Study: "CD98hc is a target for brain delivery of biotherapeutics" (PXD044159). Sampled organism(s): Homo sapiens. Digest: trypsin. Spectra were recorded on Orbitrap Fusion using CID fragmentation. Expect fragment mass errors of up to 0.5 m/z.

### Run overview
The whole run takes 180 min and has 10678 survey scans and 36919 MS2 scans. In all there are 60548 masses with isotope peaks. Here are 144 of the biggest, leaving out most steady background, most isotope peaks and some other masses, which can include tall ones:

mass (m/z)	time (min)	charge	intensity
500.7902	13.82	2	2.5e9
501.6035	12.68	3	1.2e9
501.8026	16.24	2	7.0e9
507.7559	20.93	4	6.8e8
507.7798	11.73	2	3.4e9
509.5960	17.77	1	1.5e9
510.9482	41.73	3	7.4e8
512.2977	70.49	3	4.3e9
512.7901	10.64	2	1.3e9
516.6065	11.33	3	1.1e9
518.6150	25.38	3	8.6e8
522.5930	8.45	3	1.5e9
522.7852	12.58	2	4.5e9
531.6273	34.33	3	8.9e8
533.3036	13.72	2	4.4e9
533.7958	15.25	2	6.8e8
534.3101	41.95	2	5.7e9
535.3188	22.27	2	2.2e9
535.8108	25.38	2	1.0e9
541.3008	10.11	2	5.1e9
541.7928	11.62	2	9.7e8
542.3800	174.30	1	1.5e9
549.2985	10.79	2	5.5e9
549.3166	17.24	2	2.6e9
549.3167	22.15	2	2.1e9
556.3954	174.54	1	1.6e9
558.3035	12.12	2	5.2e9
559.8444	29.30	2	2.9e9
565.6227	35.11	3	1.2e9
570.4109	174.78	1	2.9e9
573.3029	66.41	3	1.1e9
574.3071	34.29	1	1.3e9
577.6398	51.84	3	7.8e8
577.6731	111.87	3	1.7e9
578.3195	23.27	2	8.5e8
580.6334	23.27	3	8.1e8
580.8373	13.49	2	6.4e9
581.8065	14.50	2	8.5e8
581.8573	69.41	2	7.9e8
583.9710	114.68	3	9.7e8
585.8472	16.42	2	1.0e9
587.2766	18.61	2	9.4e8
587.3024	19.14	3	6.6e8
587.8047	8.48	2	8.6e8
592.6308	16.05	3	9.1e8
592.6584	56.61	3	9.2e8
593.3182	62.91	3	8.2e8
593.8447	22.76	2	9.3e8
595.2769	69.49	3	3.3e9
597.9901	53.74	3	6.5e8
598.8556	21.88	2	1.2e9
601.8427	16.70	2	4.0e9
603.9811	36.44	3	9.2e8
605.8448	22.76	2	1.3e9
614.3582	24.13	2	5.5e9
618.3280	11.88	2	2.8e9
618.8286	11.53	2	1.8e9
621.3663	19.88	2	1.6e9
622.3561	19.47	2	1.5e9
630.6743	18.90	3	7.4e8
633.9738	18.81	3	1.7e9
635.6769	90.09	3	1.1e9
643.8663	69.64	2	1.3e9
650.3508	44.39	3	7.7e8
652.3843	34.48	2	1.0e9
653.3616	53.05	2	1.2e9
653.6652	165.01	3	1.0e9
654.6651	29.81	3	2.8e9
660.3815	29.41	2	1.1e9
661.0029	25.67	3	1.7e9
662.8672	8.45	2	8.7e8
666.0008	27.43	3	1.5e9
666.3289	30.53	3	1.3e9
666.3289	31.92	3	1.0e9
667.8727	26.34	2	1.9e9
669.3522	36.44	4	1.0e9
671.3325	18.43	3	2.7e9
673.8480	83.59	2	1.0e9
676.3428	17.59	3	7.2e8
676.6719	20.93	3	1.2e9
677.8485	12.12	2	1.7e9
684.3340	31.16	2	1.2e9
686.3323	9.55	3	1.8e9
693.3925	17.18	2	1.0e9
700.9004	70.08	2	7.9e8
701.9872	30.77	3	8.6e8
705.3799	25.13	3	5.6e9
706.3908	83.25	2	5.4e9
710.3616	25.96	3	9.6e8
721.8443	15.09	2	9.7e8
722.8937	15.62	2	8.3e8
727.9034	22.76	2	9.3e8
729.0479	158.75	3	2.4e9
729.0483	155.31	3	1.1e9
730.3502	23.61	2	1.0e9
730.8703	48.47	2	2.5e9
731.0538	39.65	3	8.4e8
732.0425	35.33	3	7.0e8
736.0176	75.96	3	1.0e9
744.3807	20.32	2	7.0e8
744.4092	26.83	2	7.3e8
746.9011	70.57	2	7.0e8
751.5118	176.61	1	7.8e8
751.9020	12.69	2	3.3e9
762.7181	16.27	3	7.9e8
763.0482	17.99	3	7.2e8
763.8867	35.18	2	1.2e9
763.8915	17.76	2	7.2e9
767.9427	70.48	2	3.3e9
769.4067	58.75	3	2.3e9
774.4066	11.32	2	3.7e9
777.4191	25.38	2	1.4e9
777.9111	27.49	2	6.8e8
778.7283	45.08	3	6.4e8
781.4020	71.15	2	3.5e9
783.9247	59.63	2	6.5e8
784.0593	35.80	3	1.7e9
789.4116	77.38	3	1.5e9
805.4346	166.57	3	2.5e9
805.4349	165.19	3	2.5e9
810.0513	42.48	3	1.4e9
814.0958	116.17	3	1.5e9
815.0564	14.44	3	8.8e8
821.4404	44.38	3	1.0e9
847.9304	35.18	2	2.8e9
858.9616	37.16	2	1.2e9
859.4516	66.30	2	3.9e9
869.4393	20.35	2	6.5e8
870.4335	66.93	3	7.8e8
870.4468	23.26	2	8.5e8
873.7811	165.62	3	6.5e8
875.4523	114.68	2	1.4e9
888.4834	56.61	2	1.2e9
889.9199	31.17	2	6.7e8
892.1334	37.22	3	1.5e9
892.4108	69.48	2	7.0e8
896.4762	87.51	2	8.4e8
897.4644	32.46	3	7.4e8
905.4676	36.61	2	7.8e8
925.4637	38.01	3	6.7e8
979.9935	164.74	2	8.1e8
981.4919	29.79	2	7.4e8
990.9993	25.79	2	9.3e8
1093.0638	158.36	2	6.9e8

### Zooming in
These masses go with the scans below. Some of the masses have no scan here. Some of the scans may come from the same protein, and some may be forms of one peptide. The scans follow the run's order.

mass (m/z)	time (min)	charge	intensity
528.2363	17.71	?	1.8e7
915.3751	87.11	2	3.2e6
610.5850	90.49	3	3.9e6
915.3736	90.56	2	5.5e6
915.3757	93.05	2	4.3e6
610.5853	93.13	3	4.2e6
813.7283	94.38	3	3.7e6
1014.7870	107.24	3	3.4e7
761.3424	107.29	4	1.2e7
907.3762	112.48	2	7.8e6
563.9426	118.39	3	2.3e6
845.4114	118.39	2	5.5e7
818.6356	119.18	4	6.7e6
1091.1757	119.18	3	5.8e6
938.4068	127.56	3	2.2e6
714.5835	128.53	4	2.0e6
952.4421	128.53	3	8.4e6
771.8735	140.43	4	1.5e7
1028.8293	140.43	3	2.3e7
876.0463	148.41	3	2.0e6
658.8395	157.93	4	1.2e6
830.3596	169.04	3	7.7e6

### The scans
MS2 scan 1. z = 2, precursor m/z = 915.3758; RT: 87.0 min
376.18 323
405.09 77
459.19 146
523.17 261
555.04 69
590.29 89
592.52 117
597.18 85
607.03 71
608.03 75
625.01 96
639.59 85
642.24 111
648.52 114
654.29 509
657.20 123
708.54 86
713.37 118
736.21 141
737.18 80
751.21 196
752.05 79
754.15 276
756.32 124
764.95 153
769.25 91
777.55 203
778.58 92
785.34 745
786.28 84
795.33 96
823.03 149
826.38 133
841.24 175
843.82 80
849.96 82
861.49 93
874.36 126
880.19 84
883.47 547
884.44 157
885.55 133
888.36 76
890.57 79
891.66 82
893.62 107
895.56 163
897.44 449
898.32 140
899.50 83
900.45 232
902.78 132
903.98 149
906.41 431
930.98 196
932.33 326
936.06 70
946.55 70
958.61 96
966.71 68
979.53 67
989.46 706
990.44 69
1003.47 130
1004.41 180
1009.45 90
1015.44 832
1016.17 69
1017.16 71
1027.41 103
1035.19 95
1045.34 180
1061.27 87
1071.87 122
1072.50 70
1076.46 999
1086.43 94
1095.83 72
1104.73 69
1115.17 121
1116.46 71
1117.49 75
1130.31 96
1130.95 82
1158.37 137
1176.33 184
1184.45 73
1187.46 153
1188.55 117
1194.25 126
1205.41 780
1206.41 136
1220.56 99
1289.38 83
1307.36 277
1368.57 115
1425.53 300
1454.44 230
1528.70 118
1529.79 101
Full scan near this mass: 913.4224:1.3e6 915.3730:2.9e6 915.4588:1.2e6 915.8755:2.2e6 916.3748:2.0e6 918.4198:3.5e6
Top hit: C[+57.0215]DEGYESGFMMM[+15.9949]K[+229.1629] [0.98]
Protein: Fibrillin-1 (FBN1, P35555)
Ions assigned: 376.18 y1; 523.17 y2; 654.29 y3; 785.34 y4; 932.33 y5; 989.46 y6; 1076.46 y7; 1205.41 y8; 1368.57 y9; 1425.53 y10; 713.37 y10(2+); 405.09 b3; 625.01 b5; 754.15 b6; 841.24 b7; 1045.34 b9; 1176.33 b10; 1307.36 b11; 1454.44 b12; 1187.46 y8-18; 607.03 b5-18; 736.21 b6-18; 880.19 b8-18; 1158.37 b10-18; 1289.38 b11-18; 597.18 a5; 906.41 parent-18(2+); 737.18 b6-18 iso1; 786.28 y4 iso1; 990.44 y6 iso1; 1188.55 y8-18 iso1; 1206.41 y8 iso1

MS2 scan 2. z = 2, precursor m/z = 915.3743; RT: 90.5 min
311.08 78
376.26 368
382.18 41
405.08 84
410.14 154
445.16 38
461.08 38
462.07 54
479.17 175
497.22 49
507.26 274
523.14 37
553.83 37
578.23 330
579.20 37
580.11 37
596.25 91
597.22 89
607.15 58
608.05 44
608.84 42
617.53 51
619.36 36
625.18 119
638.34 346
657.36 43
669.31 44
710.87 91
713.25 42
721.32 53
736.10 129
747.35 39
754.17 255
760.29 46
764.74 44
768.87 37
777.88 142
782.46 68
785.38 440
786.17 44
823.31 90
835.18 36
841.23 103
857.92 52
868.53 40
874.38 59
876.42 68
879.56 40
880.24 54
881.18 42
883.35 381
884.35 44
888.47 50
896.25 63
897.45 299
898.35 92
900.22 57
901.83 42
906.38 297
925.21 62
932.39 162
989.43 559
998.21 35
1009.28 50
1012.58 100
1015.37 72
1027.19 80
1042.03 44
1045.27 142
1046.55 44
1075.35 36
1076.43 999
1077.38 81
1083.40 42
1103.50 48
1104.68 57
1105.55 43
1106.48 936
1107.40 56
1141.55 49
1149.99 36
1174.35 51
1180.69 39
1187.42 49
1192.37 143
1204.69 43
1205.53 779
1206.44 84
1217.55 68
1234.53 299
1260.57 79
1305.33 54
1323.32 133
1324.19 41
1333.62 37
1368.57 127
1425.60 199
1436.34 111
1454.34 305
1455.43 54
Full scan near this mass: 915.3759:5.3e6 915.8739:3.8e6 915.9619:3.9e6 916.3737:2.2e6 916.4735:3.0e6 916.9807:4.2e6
The same precursor as scan 1, but 4 min later. A modification may sit on another residue here, which would move the fragments between the two sites. The peaks in common include scan 1's y4, y5, y6, y7, y8, y9, y10 and y10(2+).
Top hit: C[+57.0215]DEGYESGFM[+15.9949]MMK[+229.1629] [0.99]
Protein: Fibrillin-1 (FBN1, P35555)
Ions assigned: 376.26 y1; 507.26 y2; 638.34 y3; 785.38 y4; 932.39 y5; 989.43 y6; 1076.43 y7; 1205.53 y8; 1368.57 y9; 1425.60 y10; 713.25 y10(2+); 777.88 y11(2+); 405.08 b3; 462.07 b4; 625.18 b5; 754.17 b6; 841.23 b7; 1045.27 b9; 1192.37 b10; 1323.32 b11; 1454.34 b12; 1187.42 y8-18; 607.15 b5-18; 736.10 b6-18; 880.24 b8-18; 1174.35 b10-18; 1305.33 b11-18; 1436.34 b12-18; 906.38 parent-18(2+); 1077.38 y7 iso1; 1206.44 y8 iso1; 1324.19 b11 iso1; 1455.43 b12 iso1

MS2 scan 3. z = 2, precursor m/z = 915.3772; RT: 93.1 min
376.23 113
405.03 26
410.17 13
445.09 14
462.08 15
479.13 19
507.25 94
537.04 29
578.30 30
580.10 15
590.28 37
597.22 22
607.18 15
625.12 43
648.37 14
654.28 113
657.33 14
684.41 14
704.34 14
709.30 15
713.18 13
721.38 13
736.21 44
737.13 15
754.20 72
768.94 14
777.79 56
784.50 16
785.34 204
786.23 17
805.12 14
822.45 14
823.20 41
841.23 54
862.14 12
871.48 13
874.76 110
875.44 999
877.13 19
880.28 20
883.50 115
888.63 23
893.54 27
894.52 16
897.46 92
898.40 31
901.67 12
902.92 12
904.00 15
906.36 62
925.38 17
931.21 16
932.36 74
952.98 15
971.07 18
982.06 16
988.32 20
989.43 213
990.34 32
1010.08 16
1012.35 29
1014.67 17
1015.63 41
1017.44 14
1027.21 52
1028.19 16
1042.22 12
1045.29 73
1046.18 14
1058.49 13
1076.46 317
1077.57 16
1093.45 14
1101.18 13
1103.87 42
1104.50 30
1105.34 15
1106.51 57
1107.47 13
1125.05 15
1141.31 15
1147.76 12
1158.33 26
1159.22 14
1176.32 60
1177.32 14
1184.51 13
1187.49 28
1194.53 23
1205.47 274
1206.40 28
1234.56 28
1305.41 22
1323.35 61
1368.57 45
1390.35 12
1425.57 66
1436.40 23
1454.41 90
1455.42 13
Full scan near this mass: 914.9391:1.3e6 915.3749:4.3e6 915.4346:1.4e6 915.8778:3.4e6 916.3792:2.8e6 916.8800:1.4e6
The same precursor as scan 1, but 6 min later. A modification may sit on another residue here, which would move the fragments between the two sites. Shared peaks include scan 1's y3, y4, y5, y6, y7, y8, y9 and y10.
Top hit: C[+57.0215]DEGYESGFMM[+15.9949]MK[+229.1629] [0.98]
Protein: Fibrillin-1 (FBN1, P35555)
Ions assigned: 376.23 y1; 507.25 y2; 654.28 y3; 785.34 y4; 932.36 y5; 989.43 y6; 1076.46 y7; 1205.47 y8; 1368.57 y9; 1425.57 y10; 777.79 y11(2+); 405.03 b3; 625.12 b5; 754.20 b6; 841.23 b7; 1045.29 b9; 1176.32 b10; 1323.35 b11; 1454.41 b12; 1187.49 y8-18; 736.21 b6-18; 823.20 b7-18; 880.28 b8-18; 1027.21 b9-18; 1158.33 b10-18; 1305.41 b11-18; 1436.40 b12-18; 597.22 a5; 906.36 parent-18(2+); 737.13 b6-18 iso1; 786.23 y4 iso1; 990.34 y6 iso1; 1028.19 b9-18 iso1; 1046.18 b9 iso1; 1077.57 y7 iso1; 1159.22 b10-18 iso1; 1177.32 b10 iso1; 1206.40 y8 iso1; 1455.42 b12 iso1

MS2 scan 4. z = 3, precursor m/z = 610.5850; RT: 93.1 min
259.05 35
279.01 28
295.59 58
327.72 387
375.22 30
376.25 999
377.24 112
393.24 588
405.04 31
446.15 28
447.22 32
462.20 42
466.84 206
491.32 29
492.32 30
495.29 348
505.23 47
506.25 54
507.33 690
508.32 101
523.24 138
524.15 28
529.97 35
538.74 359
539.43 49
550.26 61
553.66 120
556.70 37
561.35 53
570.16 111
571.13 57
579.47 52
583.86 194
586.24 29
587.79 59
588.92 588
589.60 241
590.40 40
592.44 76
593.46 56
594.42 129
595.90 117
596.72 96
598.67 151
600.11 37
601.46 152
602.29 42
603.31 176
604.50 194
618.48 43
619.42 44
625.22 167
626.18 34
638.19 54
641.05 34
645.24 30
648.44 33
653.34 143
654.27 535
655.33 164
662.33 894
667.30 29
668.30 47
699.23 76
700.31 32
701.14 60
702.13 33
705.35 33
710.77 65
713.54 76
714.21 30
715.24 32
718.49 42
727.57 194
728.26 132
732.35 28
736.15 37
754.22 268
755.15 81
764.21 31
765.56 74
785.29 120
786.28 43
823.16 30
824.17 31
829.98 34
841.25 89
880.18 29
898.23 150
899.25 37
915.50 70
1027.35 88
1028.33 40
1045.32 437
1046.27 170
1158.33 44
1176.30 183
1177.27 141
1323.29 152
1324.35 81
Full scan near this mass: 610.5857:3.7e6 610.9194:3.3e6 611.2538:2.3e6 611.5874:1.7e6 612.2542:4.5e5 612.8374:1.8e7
The same neutral mass as scan 2, at another charge, but 3 min later. A modification may sit on another residue here, which would move the fragments between the two sites. Recurring here: scan 2's b5, b6, b7, b9, b11, y1, y2 and y4.
Top hit: C[+57.0215]DEGYESGFMM[+15.9949]MK[+229.1629] [0.98]
Protein: Fibrillin-1 (FBN1, P35555)
Ions assigned: 376.25 y1; 507.33 y2; 654.27 y3; 327.72 y3(2+); 785.29 y4; 393.24 y4(2+); 466.84 y5(2+); 495.29 y6(2+); 538.74 y7(2+); 603.31 y8(2+); 405.04 b3; 462.20 b4; 625.22 b5; 754.22 b6; 841.25 b7; 898.23 b8; 1045.32 b9; 523.24 b9(2+); 1176.30 b10; 588.92 b10(2+); 1323.29 b11; 662.33 b11(2+); 727.57 b12(2+); 594.42 y8-18(2+); 736.15 b6-18; 1027.35 b9-18; 1158.33 b10-18; 653.34 b11-18(2+); 604.50 parent-18(3+); 377.24 y1 iso1; 508.32 y2 iso1; 626.18 b5 iso1; 655.33 y3 iso1; 755.15 b6 iso1; 786.28 y4 iso1; 899.25 b8 iso1; 1028.33 b9-18 iso1; 1046.27 b9 iso1; 1177.27 b10 iso1; 1324.35 b11 iso1

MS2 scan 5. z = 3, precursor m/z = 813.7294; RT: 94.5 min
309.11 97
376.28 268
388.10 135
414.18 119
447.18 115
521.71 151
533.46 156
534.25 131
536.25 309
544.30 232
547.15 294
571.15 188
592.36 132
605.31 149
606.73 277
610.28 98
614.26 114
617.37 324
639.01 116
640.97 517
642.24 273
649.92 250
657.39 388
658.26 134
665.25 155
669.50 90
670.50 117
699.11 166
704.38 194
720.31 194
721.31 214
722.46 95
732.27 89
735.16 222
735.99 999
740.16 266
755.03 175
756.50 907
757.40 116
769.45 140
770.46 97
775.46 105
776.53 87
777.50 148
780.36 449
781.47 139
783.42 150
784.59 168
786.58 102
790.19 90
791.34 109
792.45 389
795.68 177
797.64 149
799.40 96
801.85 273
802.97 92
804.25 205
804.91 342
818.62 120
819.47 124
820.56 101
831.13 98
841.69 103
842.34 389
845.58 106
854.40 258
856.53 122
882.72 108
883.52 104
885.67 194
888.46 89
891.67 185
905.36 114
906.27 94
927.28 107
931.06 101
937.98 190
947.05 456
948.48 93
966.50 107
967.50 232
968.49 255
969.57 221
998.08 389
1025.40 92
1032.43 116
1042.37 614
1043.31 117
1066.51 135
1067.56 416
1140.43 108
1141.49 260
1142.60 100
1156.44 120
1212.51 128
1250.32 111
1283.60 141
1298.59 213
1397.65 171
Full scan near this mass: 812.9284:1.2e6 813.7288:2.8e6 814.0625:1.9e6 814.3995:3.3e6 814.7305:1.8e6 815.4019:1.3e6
Top hit: [+229.1629]-GSGIIVGPDDSAVDM[+15.9949]DEC[+57.0215]K[+229.1629] [0.99]
Protein: Fibrillin-1 (FBN1, P35555)
Ions assigned: 376.28 y1; 536.25 y2; 665.25 y3; 780.36 y4; 927.28 y5; 1042.37 y6; 1141.49 y7; 1212.51 y8; 842.34 y13(2+); 948.48 y15(2+); 544.30 b4; 657.39 b5; 756.50 b6; 614.26 b11(2+); 1298.59 b12; 649.92 b12(2+); 1397.65 b13; 1032.43 b18(2+); 804.91 y12-18(2+); 640.97 b12-18(2+); 658.26 b5 iso1; 757.40 b6 iso1; 781.47 y4 iso1; 1043.31 y6 iso1; 1142.60 y7 iso1

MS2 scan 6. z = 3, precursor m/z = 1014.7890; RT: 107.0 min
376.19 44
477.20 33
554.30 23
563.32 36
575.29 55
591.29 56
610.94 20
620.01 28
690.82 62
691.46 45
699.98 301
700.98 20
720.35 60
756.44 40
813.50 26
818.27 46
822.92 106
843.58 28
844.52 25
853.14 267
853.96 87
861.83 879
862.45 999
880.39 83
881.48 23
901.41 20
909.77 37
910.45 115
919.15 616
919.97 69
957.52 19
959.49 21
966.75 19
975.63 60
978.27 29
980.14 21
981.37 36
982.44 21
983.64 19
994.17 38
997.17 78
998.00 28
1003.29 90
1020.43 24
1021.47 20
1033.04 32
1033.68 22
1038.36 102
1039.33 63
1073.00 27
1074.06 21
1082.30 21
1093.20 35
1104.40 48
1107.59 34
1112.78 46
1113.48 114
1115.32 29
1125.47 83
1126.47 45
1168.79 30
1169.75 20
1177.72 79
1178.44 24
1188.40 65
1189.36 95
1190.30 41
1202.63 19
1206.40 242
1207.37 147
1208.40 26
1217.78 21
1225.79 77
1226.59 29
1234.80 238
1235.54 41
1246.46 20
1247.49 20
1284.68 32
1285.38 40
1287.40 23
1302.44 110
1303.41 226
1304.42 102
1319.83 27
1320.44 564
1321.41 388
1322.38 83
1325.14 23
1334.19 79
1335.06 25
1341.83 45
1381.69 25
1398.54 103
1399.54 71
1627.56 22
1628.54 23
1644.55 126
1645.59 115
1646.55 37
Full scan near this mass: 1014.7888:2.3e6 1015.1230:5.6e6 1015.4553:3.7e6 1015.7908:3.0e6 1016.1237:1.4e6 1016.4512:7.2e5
Top hit: TC[+57.0215]VDVNEC[+57.0215]DLNPNIC[+57.0215]LSGTC[+57.0215]ENTK[+229.1629] [0.99]
Protein: Fibrillin-1 (FBN1, P35555)
Ions assigned: 376.19 y1; 477.20 y2; 591.29 y3; 720.35 y4; 880.39 y5; 981.37 y6; 1038.36 y7; 1125.47 y8; 1398.54 y10; 699.98 y10(2+); 813.50 y12(2+); 861.83 y13(2+); 919.15 y14(2+); 1033.04 y16(2+); 1113.48 y17(2+); 1234.80 y19(2+); 575.29 b5; 818.27 b7; 978.27 b8; 1206.40 b10; 1320.44 b11; 1644.55 b14; 822.92 b14(2+); 959.49 b16(2+); 1003.29 b17(2+); 1020.43 y7-18; 1188.40 b10-18; 1189.36 b10-17; 1302.44 b11-18; 1303.41 b11-17; 1627.56 b14-17; 1178.44 a10; 881.48 y5 iso1; 982.44 y6 iso1; 1021.47 y7-18 iso1; 1039.33 y7 iso1; 1126.47 y8 iso1; 1190.30 b10-17 iso1; 1207.37 b10 iso1; 1304.42 b11-17 iso1; 1321.41 b11 iso1; 1628.54 b14-17 iso1; 1645.59 b14 iso1

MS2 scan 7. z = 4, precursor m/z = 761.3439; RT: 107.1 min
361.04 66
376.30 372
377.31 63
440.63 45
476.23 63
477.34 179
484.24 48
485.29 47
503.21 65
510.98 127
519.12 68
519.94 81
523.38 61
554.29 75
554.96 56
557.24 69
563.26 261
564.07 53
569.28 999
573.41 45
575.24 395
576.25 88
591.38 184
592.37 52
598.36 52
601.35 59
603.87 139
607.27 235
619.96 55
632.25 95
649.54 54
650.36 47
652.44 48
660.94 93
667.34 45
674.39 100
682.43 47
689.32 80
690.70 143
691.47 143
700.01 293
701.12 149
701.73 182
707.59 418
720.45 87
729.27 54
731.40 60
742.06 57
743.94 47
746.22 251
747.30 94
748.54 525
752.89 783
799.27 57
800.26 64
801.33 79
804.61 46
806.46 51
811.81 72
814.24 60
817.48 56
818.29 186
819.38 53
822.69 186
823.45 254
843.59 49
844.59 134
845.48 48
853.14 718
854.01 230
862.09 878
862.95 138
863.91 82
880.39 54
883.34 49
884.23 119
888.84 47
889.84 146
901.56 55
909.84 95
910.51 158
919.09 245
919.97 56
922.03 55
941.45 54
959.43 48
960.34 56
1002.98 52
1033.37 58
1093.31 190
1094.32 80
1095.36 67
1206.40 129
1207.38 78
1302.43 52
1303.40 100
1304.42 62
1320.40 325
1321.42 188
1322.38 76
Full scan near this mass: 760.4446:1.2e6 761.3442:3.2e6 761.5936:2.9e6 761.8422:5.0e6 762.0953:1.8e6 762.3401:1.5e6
Same neutral mass as scan 6, at another charge and at about the same time. The peaks in common include that scan's y1, y2, y3, y4, y5, y10(2+), y13(2+) and y14(2+).
Top hit: TC[+57.0215]VDVNEC[+57.0215]DLNPNIC[+57.0215]LSGTC[+57.0215]ENTK[+229.1629] [0.99]
Protein: Fibrillin-1 (FBN1, P35555)
Ions assigned: 376.30 y1; 477.34 y2; 591.38 y3; 720.45 y4; 880.39 y5; 519.94 y7(2+); 563.26 y8(2+); 700.01 y10(2+); 862.09 y13(2+); 919.09 y14(2+); 476.23 b4; 575.24 b5; 689.32 b6; 818.29 b7; 1093.31 b9; 1206.40 b10; 603.87 b10(2+); 1320.40 b11; 660.94 b11(2+); 822.69 b14(2+); 959.43 b16(2+); 1002.98 b17(2+); 853.14 y13-18(2+); 557.24 b5-18; 801.33 b7-17; 960.34 b8-18; 1303.40 b11-17; 377.31 y1 iso1; 576.25 b5 iso1; 592.37 y3 iso1; 819.38 b7 iso1; 1094.32 b9 iso1; 1207.38 b10 iso1; 1304.42 b11-17 iso1; 1321.42 b11 iso1

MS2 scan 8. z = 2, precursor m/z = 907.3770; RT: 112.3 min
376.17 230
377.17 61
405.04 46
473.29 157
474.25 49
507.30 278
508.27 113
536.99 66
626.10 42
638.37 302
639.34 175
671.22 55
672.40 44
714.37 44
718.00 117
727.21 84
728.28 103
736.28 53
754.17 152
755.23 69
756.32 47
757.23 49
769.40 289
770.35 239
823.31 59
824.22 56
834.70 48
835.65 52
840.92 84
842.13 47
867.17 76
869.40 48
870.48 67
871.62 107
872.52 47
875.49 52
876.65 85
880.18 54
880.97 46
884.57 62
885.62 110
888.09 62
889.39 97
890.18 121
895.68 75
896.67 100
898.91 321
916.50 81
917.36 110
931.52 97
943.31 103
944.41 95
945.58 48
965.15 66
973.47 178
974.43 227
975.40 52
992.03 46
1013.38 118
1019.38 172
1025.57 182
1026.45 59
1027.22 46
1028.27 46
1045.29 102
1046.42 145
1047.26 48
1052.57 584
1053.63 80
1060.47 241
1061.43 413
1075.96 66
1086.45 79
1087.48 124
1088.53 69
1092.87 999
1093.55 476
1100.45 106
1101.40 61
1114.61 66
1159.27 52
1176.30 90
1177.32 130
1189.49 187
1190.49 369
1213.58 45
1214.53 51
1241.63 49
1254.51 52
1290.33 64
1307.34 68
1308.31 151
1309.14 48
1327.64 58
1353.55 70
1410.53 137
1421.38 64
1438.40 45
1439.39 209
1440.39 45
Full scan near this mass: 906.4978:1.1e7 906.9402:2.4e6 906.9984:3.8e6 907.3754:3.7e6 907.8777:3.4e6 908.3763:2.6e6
Compared with scan 4, the neutral mass is about 15.99 Da lighter. The peaks in common include scan 4's b3, b6, b9, b10, y1 and y2. Moved by the same mass: scan 4's b11 to 1307.34, y3 to 638.37, y4 to 769.40.
Top hit: C[+57.0215]DEGYESGFMMMK[+229.1629] [0.99]
Protein: Fibrillin-1 (FBN1, P35555)
Ions assigned: 376.17 y1; 507.30 y2; 638.37 y3; 769.40 y4; 916.50 y5; 973.47 y6; 1060.47 y7; 1189.49 y8; 405.04 b3; 754.17 b6; 1045.29 b9; 1176.30 b10; 1307.34 b11; 1438.40 b12; 736.28 b6-18; 823.31 b7-18; 880.18 b8-18; 508.27 y2 iso1; 755.23 b6 iso1

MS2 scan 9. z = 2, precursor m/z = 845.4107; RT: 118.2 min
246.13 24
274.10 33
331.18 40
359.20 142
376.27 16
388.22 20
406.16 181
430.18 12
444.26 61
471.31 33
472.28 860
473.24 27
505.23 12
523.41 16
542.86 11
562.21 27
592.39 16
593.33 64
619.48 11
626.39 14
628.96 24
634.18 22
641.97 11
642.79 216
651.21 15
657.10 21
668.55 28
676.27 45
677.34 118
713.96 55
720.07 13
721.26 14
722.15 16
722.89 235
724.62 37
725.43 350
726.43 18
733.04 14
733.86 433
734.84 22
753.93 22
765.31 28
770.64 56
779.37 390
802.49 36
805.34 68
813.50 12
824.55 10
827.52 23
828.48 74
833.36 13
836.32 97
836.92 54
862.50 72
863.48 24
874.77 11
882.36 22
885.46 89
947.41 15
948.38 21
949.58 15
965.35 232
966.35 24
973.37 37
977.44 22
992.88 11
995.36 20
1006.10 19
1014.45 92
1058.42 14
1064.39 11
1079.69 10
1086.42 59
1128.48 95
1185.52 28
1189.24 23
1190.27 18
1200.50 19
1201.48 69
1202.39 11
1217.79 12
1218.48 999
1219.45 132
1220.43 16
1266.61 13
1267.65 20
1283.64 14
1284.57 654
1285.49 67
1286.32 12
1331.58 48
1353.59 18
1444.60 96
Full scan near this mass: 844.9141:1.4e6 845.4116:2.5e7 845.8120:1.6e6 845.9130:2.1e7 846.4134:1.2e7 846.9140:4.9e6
Top hit: [+229.1629]-EIPGVC[+57.0215]ENGVC[+57.0215]IN [0.99]
Protein: Fibrillin-1 (FBN1, P35555)
Ions assigned: 246.13 y2; 406.16 y3; 505.23 y4; 562.21 y5; 676.27 y6; 805.34 y7; 965.35 y8; 1218.48 y11; 1331.58 y12; 359.20 b1; 472.28 b2; 725.43 b5; 885.46 b6; 1014.45 b7; 1128.48 b8; 1185.52 b9; 1284.57 b10; 1444.60 b11; 388.22 y3-18; 948.38 y8-17; 1201.48 y11-17; 1267.65 b10-17; 331.18 a1; 444.26 a2; 836.32 parent-18(2+); 473.24 b2 iso1; 726.43 b5 iso1; 966.35 y8 iso1; 1202.39 y11-17 iso1; 1219.45 y11 iso1; 1285.49 b10 iso1

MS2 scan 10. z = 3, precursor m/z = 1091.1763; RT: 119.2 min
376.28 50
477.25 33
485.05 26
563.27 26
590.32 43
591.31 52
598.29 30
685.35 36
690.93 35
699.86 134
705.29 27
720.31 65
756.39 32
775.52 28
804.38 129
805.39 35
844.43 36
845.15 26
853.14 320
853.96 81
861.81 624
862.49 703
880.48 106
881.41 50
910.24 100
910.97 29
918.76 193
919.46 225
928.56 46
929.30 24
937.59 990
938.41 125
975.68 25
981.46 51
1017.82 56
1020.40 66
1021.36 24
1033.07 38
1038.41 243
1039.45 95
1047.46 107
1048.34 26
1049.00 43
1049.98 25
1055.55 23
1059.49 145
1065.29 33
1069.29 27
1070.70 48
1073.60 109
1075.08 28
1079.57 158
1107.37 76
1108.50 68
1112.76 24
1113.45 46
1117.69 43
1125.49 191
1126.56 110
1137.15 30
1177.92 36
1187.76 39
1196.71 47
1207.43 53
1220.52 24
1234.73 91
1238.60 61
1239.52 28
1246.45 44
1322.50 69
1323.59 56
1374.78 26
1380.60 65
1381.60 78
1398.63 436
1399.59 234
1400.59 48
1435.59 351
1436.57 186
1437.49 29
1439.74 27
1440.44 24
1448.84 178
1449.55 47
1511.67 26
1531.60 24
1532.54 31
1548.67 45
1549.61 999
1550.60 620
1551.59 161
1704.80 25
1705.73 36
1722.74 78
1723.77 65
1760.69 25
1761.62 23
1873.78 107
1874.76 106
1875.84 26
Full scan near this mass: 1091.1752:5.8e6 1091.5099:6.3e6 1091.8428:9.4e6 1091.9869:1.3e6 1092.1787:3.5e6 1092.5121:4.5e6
Against scan 7, the neutral mass is about 229.16 Da heavier. Recurring here: scan 7's y2, y3, y4, y5, y8(2+), y10(2+), y13(2+) and y14(2+). Moved by the same mass: that scan's b4 to 705.29, b5 to 804.38, b7 to 1047.46, b9 to 1322.50, b10 to 1435.59.
Top hit: [+229.1629]-TC[+57.0215]VDVNEC[+57.0215]DLNPNIC[+57.0215]LSGTC[+57.0215]ENTK[+229.1629] [0.99]
Protein: Fibrillin-1 (FBN1, P35555)
Ions assigned: 376.28 y1; 477.25 y2; 591.31 y3; 720.31 y4; 880.48 y5; 981.46 y6; 1038.41 y7; 1125.49 y8; 563.27 y8(2+); 1238.60 y9; 1398.63 y10; 699.86 y10(2+); 1511.67 y11; 756.39 y11(2+); 1722.74 y13; 861.81 y13(2+); 918.76 y14(2+); 975.68 y15(2+); 1033.07 y16(2+); 1234.73 y19(2+); 590.32 b3; 705.29 b4; 804.38 b5; 1047.46 b7; 1207.43 b8; 1322.50 b9; 1435.59 b10; 1549.61 b11; 1760.69 b13; 1873.78 b14; 937.59 b14(2+); 1448.84 b23(2+); 1380.60 y10-18; 1381.60 y10-17; 1704.80 y13-18; 1705.73 y13-17; 853.14 y13-18(2+); 1531.60 b11-18; 910.24 y14-18(2+) or y14-17(2+); 805.39 b5 iso1; 881.41 y5 iso1; 1039.45 y7 iso1; 1048.34 b7 iso1; 1126.56 y8 iso1; 1239.52 y9 iso1; 1323.59 b9 iso1; 1399.59 y10 iso1; 1436.57 b10 iso1; 1550.60 b11 iso1; 1723.77 y13 iso1; 1761.62 b13 iso1; 1874.76 b14 iso1

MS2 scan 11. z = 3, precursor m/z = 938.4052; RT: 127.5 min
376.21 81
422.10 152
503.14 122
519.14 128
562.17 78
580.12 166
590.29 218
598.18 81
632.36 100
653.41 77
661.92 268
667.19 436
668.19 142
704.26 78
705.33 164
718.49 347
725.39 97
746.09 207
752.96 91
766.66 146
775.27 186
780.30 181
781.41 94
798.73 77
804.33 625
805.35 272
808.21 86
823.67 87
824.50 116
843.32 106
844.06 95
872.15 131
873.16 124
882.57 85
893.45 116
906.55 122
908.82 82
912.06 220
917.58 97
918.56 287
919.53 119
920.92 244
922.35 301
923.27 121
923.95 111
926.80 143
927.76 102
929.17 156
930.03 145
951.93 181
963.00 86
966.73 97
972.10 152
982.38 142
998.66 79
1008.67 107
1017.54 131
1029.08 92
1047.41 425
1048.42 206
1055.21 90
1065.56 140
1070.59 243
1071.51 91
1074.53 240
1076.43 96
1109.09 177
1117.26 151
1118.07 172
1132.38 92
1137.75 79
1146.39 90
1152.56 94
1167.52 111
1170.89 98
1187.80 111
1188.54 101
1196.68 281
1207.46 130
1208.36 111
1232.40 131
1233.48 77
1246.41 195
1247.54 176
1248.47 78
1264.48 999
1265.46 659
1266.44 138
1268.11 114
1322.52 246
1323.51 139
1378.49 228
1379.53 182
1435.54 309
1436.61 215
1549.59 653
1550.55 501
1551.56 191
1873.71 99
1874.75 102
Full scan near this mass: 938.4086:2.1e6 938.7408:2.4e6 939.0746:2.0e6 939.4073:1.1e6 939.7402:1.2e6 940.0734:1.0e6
Compared with scan 10, this peptide measures about 458.31 Da lighter. Shared peaks include that scan's b4, b5, b7, b8, b9, b10, b11 and b14. Moved by the same mass: scan 10's y5 to 422.10 (y3 here), y7 to 580.12 (y5 here), y8 to 667.19 (y6 here), y9 to 780.30 (y7 here), y13 to 1264.48 (y11 here).
Top hit: [+229.1629]-TC[+57.0215]VDVNEC[+57.0215]DLNPNIC[+57.0215]LSGTC[+57.0215]EN [0.99]
Protein: Fibrillin-1 (FBN1, P35555)
Ions assigned: 422.10 y3; 580.12 y5; 667.19 y6; 780.30 y7; 1167.52 y10; 1264.48 y11; 1378.49 y12; 590.29 b3; 705.33 b4; 804.33 b5; 1047.41 b7; 1207.46 b8; 1322.52 b9; 1435.54 b10; 718.49 b10(2+); 1549.59 b11; 775.27 b11(2+); 1873.71 b14; 1017.54 b15(2+); 1196.68 b19(2+); 668.19 y6 iso1; 781.41 y7 iso1; 805.35 b5 iso1; 1048.42 b7 iso1; 1208.36 b8 iso1; 1265.46 y11 iso1; 1323.51 b9 iso1; 1379.53 y12 iso1; 1436.61 b10 iso1; 1550.55 b11 iso1; 1874.75 b14 iso1

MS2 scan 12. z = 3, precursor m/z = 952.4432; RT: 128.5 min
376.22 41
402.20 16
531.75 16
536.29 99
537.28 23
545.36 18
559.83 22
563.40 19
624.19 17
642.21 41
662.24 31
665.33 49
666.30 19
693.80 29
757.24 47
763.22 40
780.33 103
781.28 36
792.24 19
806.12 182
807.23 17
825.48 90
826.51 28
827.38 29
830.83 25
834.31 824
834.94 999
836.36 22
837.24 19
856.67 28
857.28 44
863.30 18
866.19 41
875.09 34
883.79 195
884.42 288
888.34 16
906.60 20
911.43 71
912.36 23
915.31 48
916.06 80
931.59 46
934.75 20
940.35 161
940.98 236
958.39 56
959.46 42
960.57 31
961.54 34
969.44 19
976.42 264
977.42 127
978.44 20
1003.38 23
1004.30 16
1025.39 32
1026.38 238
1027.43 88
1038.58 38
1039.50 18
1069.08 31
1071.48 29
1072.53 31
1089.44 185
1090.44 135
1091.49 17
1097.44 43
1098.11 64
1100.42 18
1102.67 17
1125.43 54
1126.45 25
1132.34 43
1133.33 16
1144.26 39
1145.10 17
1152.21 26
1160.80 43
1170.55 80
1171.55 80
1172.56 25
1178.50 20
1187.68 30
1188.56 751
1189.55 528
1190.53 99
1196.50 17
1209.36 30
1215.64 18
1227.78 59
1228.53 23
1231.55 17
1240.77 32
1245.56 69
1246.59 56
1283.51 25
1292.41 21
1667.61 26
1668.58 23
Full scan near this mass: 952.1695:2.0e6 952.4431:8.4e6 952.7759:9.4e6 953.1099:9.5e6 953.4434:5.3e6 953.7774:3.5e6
Relative to scan 5, the neutral mass is about 416.14 Da heavier. Recurring here: scan 5's y1, y2, y3 and y4.
Top hit: QIC[+57.0215]PYGSGIIVGPDDSAVDMDEC[+57.0215]K[+229.1629] [0.99]
Protein: Fibrillin-1 (FBN1, P35555)
Ions assigned: 376.22 y1; 536.29 y2; 665.33 y3; 780.33 y4; 911.43 y5; 1026.38 y6; 1125.43 y7; 1196.50 y8; 1283.51 y9; 642.21 y9(2+); 757.24 y11(2+); 806.12 y12(2+); 1667.61 y13; 834.31 y13(2+); 883.79 y14(2+); 940.35 y15(2+); 1025.39 y17(2+); 1069.08 y18(2+); 1097.44 y19(2+); 662.24 b5; 863.30 b8; 976.42 b9; 1089.44 b10; 1188.56 b11; 1245.56 b12; 1038.58 b20(2+); 825.48 y13-18(2+); 958.39 b9-18; 1071.48 b10-18; 1072.53 b10-17; 1170.55 b11-18; 1171.55 b11-17; 1228.53 b12-17; 537.28 y2 iso1; 666.30 y3 iso1; 781.28 y4 iso1; 912.36 y5 iso1; 977.42 b9 iso1; 1027.43 y6 iso1; 1090.44 b10 iso1; 1126.45 y7 iso1; 1172.56 b11-17 iso1; 1189.55 b11 iso1; 1246.59 b12 iso1; 1668.58 y13 iso1

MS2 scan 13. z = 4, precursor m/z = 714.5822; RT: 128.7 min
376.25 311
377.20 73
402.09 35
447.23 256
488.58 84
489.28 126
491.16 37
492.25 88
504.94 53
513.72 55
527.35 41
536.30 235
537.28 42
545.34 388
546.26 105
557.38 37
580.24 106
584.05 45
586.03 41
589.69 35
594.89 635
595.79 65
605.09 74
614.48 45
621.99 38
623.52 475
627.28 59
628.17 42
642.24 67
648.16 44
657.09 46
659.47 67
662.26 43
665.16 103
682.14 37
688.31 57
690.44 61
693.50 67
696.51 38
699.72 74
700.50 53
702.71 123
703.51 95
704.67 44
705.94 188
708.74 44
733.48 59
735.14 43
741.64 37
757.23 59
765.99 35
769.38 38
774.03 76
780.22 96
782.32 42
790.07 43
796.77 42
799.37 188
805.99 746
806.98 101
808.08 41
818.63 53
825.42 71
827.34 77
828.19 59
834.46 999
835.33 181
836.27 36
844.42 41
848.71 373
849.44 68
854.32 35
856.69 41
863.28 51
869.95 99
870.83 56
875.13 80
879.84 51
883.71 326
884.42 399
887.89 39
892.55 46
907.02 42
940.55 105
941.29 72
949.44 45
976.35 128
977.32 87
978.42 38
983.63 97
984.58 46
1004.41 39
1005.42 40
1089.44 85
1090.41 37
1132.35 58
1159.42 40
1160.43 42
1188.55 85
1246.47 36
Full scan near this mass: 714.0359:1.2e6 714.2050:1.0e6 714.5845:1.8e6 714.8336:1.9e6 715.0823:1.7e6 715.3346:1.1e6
Same neutral mass as scan 12, at another charge and at about the same time. Recurring here: scan 12's y1, y2, y3, y4, y12(2+), y13(2+), y14(2+) and y15(2+).
Top hit: QIC[+57.0215]PYGSGIIVGPDDSAVDMDEC[+57.0215]K[+229.1629] [0.99]
Protein: Fibrillin-1 (FBN1, P35555)
Ions assigned: 376.25 y1; 536.30 y2; 665.16 y3; 780.22 y4; 805.99 y12(2+); 834.46 y13(2+); 883.71 y14(2+); 940.55 y15(2+); 402.09 b3; 662.26 b5; 863.28 b8; 976.35 b9; 488.58 b9(2+); 1089.44 b10; 545.34 b10(2+); 1188.55 b11; 594.89 b11(2+); 623.52 b12(2+); 377.20 y1 iso1; 537.28 y2 iso1; 977.32 b9 iso1; 1090.41 b10 iso1

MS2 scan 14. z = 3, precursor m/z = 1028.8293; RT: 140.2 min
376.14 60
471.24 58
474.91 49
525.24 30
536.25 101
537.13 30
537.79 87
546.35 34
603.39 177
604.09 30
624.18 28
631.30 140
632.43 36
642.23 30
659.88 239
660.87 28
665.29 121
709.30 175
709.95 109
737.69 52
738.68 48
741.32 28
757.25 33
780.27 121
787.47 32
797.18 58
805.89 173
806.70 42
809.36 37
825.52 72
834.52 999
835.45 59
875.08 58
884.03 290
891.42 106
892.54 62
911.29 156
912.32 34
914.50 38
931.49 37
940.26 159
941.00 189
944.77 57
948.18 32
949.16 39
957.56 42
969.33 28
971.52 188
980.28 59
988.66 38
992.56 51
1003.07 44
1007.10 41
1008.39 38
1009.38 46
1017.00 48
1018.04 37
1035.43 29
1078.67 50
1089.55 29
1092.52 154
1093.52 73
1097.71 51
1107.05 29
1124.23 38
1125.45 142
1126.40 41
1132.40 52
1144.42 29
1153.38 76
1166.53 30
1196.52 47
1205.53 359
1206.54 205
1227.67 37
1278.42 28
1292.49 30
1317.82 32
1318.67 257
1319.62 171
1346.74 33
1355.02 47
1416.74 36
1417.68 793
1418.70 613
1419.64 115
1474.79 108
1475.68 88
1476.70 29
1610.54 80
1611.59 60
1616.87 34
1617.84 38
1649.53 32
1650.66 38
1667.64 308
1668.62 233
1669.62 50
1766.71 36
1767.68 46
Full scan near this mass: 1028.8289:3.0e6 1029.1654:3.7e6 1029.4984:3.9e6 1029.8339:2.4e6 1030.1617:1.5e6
Compared with scan 12, this peptide measures about 229.16 Da heavier. Shared peaks include scan 12's y8, y9(2+), y11(2+), y12(2+), y13, y13(2+), y14(2+) and y15(2+). Shifted by that mass: scan 12's b5 to 891.42, b8 to 1092.52, b9 to 1205.53, b10 to 1318.67, b11 to 1417.68.
Top hit: [+229.1629]-QIC[+57.0215]PYGSGIIVGPDDSAVDMDEC[+57.0215]K[+229.1629] [0.99]
Protein: Fibrillin-1 (FBN1, P35555)
Ions assigned: 376.14 y1; 536.25 y2; 665.29 y3; 780.27 y4; 911.29 y5; 1125.45 y7; 1196.52 y8; 642.23 y9(2+); 757.25 y11(2+); 1610.54 y12; 805.89 y12(2+); 1667.64 y13; 834.52 y13(2+); 1766.71 y14; 884.03 y14(2+); 940.26 y15(2+); 1227.67 y21(2+); 471.24 b2; 631.30 b3; 891.42 b5; 1035.43 b7; 1092.52 b8; 1205.53 b9; 1318.67 b10; 659.88 b10(2+); 1417.68 b11; 709.30 b11(2+); 1474.79 b12; 1008.39 y6-18; 1009.38 y6-17; 1650.66 y13-17; 971.52 b17-18(2+); 603.39 a3 or b9(2+); 537.13 y2 iso1; 632.43 b3 iso1; 892.54 b5 iso1; 912.32 y5 iso1; 1093.52 b8 iso1; 1126.40 y7 iso1; 1206.54 b9 iso1; 1319.62 b10 iso1; 1418.70 b11 iso1; 1475.68 b12 iso1; 1611.59 y12 iso1; 1668.62 y13 iso1; 1767.68 y14 iso1

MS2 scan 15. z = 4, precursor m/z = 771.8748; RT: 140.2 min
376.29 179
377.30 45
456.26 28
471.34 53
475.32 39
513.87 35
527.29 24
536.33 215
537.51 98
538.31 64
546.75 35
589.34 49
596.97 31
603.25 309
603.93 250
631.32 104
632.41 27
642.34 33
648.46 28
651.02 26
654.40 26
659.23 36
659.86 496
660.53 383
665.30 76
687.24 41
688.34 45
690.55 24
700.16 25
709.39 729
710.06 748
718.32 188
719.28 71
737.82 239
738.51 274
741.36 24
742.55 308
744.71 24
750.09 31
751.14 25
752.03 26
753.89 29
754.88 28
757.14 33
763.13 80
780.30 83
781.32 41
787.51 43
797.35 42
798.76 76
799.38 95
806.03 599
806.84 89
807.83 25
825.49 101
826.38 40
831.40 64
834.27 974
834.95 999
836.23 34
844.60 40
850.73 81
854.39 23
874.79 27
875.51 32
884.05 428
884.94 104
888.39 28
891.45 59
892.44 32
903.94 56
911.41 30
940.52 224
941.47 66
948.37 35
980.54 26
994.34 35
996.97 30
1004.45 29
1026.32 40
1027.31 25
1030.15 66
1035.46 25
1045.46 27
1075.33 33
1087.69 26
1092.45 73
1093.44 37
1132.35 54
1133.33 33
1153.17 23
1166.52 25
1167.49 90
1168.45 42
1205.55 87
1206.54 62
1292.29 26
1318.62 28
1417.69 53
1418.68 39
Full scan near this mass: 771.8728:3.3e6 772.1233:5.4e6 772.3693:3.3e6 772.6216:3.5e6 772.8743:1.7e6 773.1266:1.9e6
Same neutral mass as scan 14, at another charge and at about the same time. Recurring here: that scan's y2, y3, y4, y5, y12(2+), y13(2+), y14(2+) and y15(2+).
Top hit: [+229.1629]-QIC[+57.0215]PYGSGIIVGPDDSAVDMDEC[+57.0215]K[+229.1629] [0.99]
Protein: Fibrillin-1 (FBN1, P35555)
Ions assigned: 376.29 y1; 536.33 y2; 665.30 y3; 780.30 y4; 911.41 y5; 1026.32 y6; 806.03 y12(2+); 834.27 y13(2+); 884.05 y14(2+); 940.52 y15(2+); 996.97 y16(2+); 471.34 b2; 631.32 b3; 891.45 b5; 948.37 b6; 1035.46 b7; 1092.45 b8; 1205.55 b9; 1318.62 b10; 659.86 b10(2+); 1417.69 b11; 709.39 b11(2+); 737.82 b12(2+); 825.49 y13-18(2+); 603.25 a3; 377.30 y1 iso1; 537.51 y2 iso1; 632.41 b3 iso1; 781.32 y4 iso1; 892.44 b5 iso1; 1027.31 y6 iso1; 1093.44 b8 iso1; 1206.54 b9 iso1; 1418.68 b11 iso1

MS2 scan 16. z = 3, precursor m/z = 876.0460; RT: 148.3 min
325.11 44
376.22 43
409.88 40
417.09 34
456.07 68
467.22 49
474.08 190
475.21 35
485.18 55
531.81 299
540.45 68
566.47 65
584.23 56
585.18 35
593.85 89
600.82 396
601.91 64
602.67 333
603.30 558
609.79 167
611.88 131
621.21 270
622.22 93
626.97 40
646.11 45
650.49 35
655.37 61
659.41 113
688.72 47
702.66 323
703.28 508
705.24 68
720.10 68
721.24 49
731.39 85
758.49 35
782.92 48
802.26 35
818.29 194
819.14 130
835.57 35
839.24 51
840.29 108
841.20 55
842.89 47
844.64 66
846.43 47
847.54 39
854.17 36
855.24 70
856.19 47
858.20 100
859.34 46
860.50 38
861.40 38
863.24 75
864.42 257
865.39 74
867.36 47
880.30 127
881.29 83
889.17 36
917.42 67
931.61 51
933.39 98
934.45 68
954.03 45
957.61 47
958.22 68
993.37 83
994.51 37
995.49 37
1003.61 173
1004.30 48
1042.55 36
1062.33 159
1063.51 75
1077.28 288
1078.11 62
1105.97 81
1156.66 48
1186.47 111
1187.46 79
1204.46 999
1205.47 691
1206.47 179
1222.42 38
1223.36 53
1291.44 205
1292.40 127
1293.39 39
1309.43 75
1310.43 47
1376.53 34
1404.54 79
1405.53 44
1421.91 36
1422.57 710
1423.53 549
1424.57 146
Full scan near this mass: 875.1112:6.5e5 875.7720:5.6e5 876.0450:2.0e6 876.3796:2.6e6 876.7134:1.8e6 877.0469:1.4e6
Top hit: [+229.1629]-AC[+57.0215]EDIDEC[+57.0215]SLPNIC[+57.0215]VFGTC[+57.0215]H [0.99]
Protein: Fibrillin-1 (FBN1, P35555)
Ions assigned: 417.09 y3; 474.08 y4; 621.21 y5; 880.30 y7; 993.37 y8; 1204.46 y10; 602.67 y10(2+); 659.41 y11(2+); 782.92 y13(2+); 705.24 b4; 818.29 b5; 933.39 b6; 1062.33 b7; 531.81 b7(2+); 1222.42 b8; 611.88 b8(2+); 1309.43 b9; 1422.57 b10; 1003.61 b15(2+); 1077.28 b16(2+); 1105.97 b17(2+); 456.07 y4-18; 1186.47 y10-18; 593.85 y10-18(2+); 1291.44 b9-18; 702.66 y12(2+) or b10-18(2+); 475.21 y4 iso1; 622.22 y5 iso1; 819.14 b5 iso1; 881.29 y7 iso1; 934.45 b6 iso1; 1063.51 b7 iso1; 1205.47 y10 iso1; 1292.40 b9-18 iso1; 1310.43 b9 iso1; 1423.53 b10 iso1

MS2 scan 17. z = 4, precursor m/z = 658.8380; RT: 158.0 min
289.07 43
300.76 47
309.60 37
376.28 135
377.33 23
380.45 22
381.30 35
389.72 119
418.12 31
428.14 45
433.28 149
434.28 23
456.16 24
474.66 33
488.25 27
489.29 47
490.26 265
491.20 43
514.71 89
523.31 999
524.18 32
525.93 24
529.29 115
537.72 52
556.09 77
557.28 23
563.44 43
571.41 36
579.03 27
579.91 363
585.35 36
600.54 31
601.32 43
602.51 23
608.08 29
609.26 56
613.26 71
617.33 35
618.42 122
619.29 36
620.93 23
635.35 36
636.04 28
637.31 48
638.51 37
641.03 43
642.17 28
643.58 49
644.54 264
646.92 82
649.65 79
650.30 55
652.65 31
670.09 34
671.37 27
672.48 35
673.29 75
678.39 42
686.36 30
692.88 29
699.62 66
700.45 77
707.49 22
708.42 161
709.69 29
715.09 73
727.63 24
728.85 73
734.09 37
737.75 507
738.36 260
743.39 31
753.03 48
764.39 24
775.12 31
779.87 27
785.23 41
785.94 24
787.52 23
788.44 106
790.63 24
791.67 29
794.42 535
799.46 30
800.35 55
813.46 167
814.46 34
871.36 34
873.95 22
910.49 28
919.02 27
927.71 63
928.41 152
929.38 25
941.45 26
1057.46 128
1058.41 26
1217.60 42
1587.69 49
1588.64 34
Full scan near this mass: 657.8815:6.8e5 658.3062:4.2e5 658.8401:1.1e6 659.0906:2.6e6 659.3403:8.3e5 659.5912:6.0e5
Top hit: [+229.1629]-ILEDIDEC[+57.0215]QELPGLC[+57.0215]QGGK[+229.1629] [0.99]
Protein: Fibrillin-1 (FBN1, P35555)
Ions assigned: 376.28 y1; 433.28 y2; 490.26 y3; 618.42 y4; 389.72 y5(2+); 523.31 y8(2+); 579.91 y9(2+); 644.54 y10(2+); 708.42 y11(2+); 788.44 y12(2+); 585.35 b3; 700.45 b4; 813.46 b5; 928.41 b6; 1057.46 b7; 529.29 b7(2+); 1217.60 b8; 737.75 b10(2+); 1587.69 b11; 794.42 b11(2+); 377.33 y1 iso1; 434.28 y2 iso1; 491.20 y3 iso1; 619.29 y4 iso1; 814.46 b5 iso1; 929.38 b6 iso1; 1058.41 b7 iso1; 1588.64 b11 iso1

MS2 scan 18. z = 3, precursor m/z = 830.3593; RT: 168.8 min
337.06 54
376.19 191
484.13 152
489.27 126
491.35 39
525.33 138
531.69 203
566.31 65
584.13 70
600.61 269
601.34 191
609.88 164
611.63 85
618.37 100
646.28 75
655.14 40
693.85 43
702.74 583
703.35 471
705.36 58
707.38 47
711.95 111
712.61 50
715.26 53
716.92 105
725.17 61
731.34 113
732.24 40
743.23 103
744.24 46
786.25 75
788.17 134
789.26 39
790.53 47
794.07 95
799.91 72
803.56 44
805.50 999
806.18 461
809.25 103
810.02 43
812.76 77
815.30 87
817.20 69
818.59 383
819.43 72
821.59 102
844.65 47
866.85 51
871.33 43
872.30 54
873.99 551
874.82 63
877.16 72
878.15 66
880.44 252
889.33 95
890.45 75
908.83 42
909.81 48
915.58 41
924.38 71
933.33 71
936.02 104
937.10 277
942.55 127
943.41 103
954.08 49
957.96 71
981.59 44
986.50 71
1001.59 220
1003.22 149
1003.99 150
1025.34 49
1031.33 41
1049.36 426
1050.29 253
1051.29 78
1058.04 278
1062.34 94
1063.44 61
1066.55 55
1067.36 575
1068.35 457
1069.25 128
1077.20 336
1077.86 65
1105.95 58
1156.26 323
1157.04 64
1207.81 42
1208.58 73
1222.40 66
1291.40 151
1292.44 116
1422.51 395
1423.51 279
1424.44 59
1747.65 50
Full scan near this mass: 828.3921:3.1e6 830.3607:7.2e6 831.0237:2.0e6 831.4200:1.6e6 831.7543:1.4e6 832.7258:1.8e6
Compared with scan 16, the neutral mass is about 137.06 Da lighter. The peaks in common include that scan's b5, b6, b7, b7(2+), b8, b10, b15(2+) and b16(2+). Moved by the same mass: that scan's y4 to 337.06 (y3 here), y5 to 484.13 (y4 here), y7 to 743.23 (y6 here), y10 to 1067.36 (y9 here).
Top hit: [+229.1629]-AC[+57.0215]EDIDEC[+57.0215]SLPNIC[+57.0215]VFGTC[+57.0215] [0.99]
Protein: Fibrillin-1 (FBN1, P35555)
Ions assigned: 337.06 y3; 484.13 y4; 743.23 y6; 1067.36 y9; 818.59 b5; 933.33 b6; 1062.34 b7; 531.69 b7(2+); 1222.40 b8; 1422.51 b10; 711.95 b10(2+); 873.99 b13(2+); 954.08 b14(2+); 1003.22 b15(2+); 1077.20 b16(2+); 1156.26 b18(2+); 725.17 y6-18; 1291.40 b9-18; 646.28 b9-18(2+); 702.74 b10-18(2+); 744.24 y6 iso1; 819.43 b5 iso1; 1063.44 b7 iso1; 1068.35 y9 iso1; 1292.44 b9-18 iso1; 1423.51 b10 iso1

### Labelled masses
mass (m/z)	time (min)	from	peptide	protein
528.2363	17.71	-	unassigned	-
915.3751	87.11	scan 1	C[+57.0215]DEGYESGFMMM[+15.9949]K[+229.1629]	FBN1
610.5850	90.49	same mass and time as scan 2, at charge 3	C[+57.0215]DEGYESGFM[+15.9949]MMK[+229.1629]	FBN1
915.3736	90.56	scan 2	C[+57.0215]DEGYESGFM[+15.9949]MMK[+229.1629]	FBN1
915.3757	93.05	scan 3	C[+57.0215]DEGYESGFMM[+15.9949]MK[+229.1629]	FBN1
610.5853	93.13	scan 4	C[+57.0215]DEGYESGFMM[+15.9949]MK[+229.1629]	FBN1
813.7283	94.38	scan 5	[+229.1629]-GSGIIVGPDDSAVDM[+15.9949]DEC[+57.0215]K[+229.1629]	FBN1
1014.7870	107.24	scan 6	TC[+57.0215]VDVNEC[+57.0215]DLNPNIC[+57.0215]LSGTC[+57.0215]ENTK[+229.1629]	FBN1
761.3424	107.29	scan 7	TC[+57.0215]VDVNEC[+57.0215]DLNPNIC[+57.0215]LSGTC[+57.0215]ENTK[+229.1629]	FBN1
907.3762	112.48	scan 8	C[+57.0215]DEGYESGFMMMK[+229.1629]	FBN1
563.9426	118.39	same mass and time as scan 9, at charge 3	[+229.1629]-EIPGVC[+57.0215]ENGVC[+57.0215]IN	FBN1
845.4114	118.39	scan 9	[+229.1629]-EIPGVC[+57.0215]ENGVC[+57.0215]IN	FBN1
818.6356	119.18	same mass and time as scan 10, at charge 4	[+229.1629]-TC[+57.0215]VDVNEC[+57.0215]DLNPNIC[+57.0215]LSGTC[+57.0215]ENTK[+229.1629]	FBN1
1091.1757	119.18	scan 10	[+229.1629]-TC[+57.0215]VDVNEC[+57.0215]DLNPNIC[+57.0215]LSGTC[+57.0215]ENTK[+229.1629]	FBN1
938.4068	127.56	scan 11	[+229.1629]-TC[+57.0215]VDVNEC[+57.0215]DLNPNIC[+57.0215]LSGTC[+57.0215]EN	FBN1
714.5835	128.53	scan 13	QIC[+57.0215]PYGSGIIVGPDDSAVDMDEC[+57.0215]K[+229.1629]	FBN1
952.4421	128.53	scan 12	QIC[+57.0215]PYGSGIIVGPDDSAVDMDEC[+57.0215]K[+229.1629]	FBN1
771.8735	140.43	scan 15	[+229.1629]-QIC[+57.0215]PYGSGIIVGPDDSAVDMDEC[+57.0215]K[+229.1629]	FBN1
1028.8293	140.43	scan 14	[+229.1629]-QIC[+57.0215]PYGSGIIVGPDDSAVDMDEC[+57.0215]K[+229.1629]	FBN1
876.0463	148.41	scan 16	[+229.1629]-AC[+57.0215]EDIDEC[+57.0215]SLPNIC[+57.0215]VFGTC[+57.0215]H	FBN1
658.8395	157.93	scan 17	[+229.1629]-ILEDIDEC[+57.0215]QELPGLC[+57.0215]QGGK[+229.1629]	FBN1
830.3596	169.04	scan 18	[+229.1629]-AC[+57.0215]EDIDEC[+57.0215]SLPNIC[+57.0215]VFGTC[+57.0215]	FBN1

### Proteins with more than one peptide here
- Scans 1, 2, 3, 4, 5, 6, 7, 8, 9, 10, 11, 12, 13, 14, 15, 16, 17 and 18: 9 peptides of Fibrillin-1 (FBN1, P35555). These scans cover residues 1097-1109, 1277-1300, 1443-1462, 1603-1621, 1772-1784 and 2109-2132 of its 2871 residues.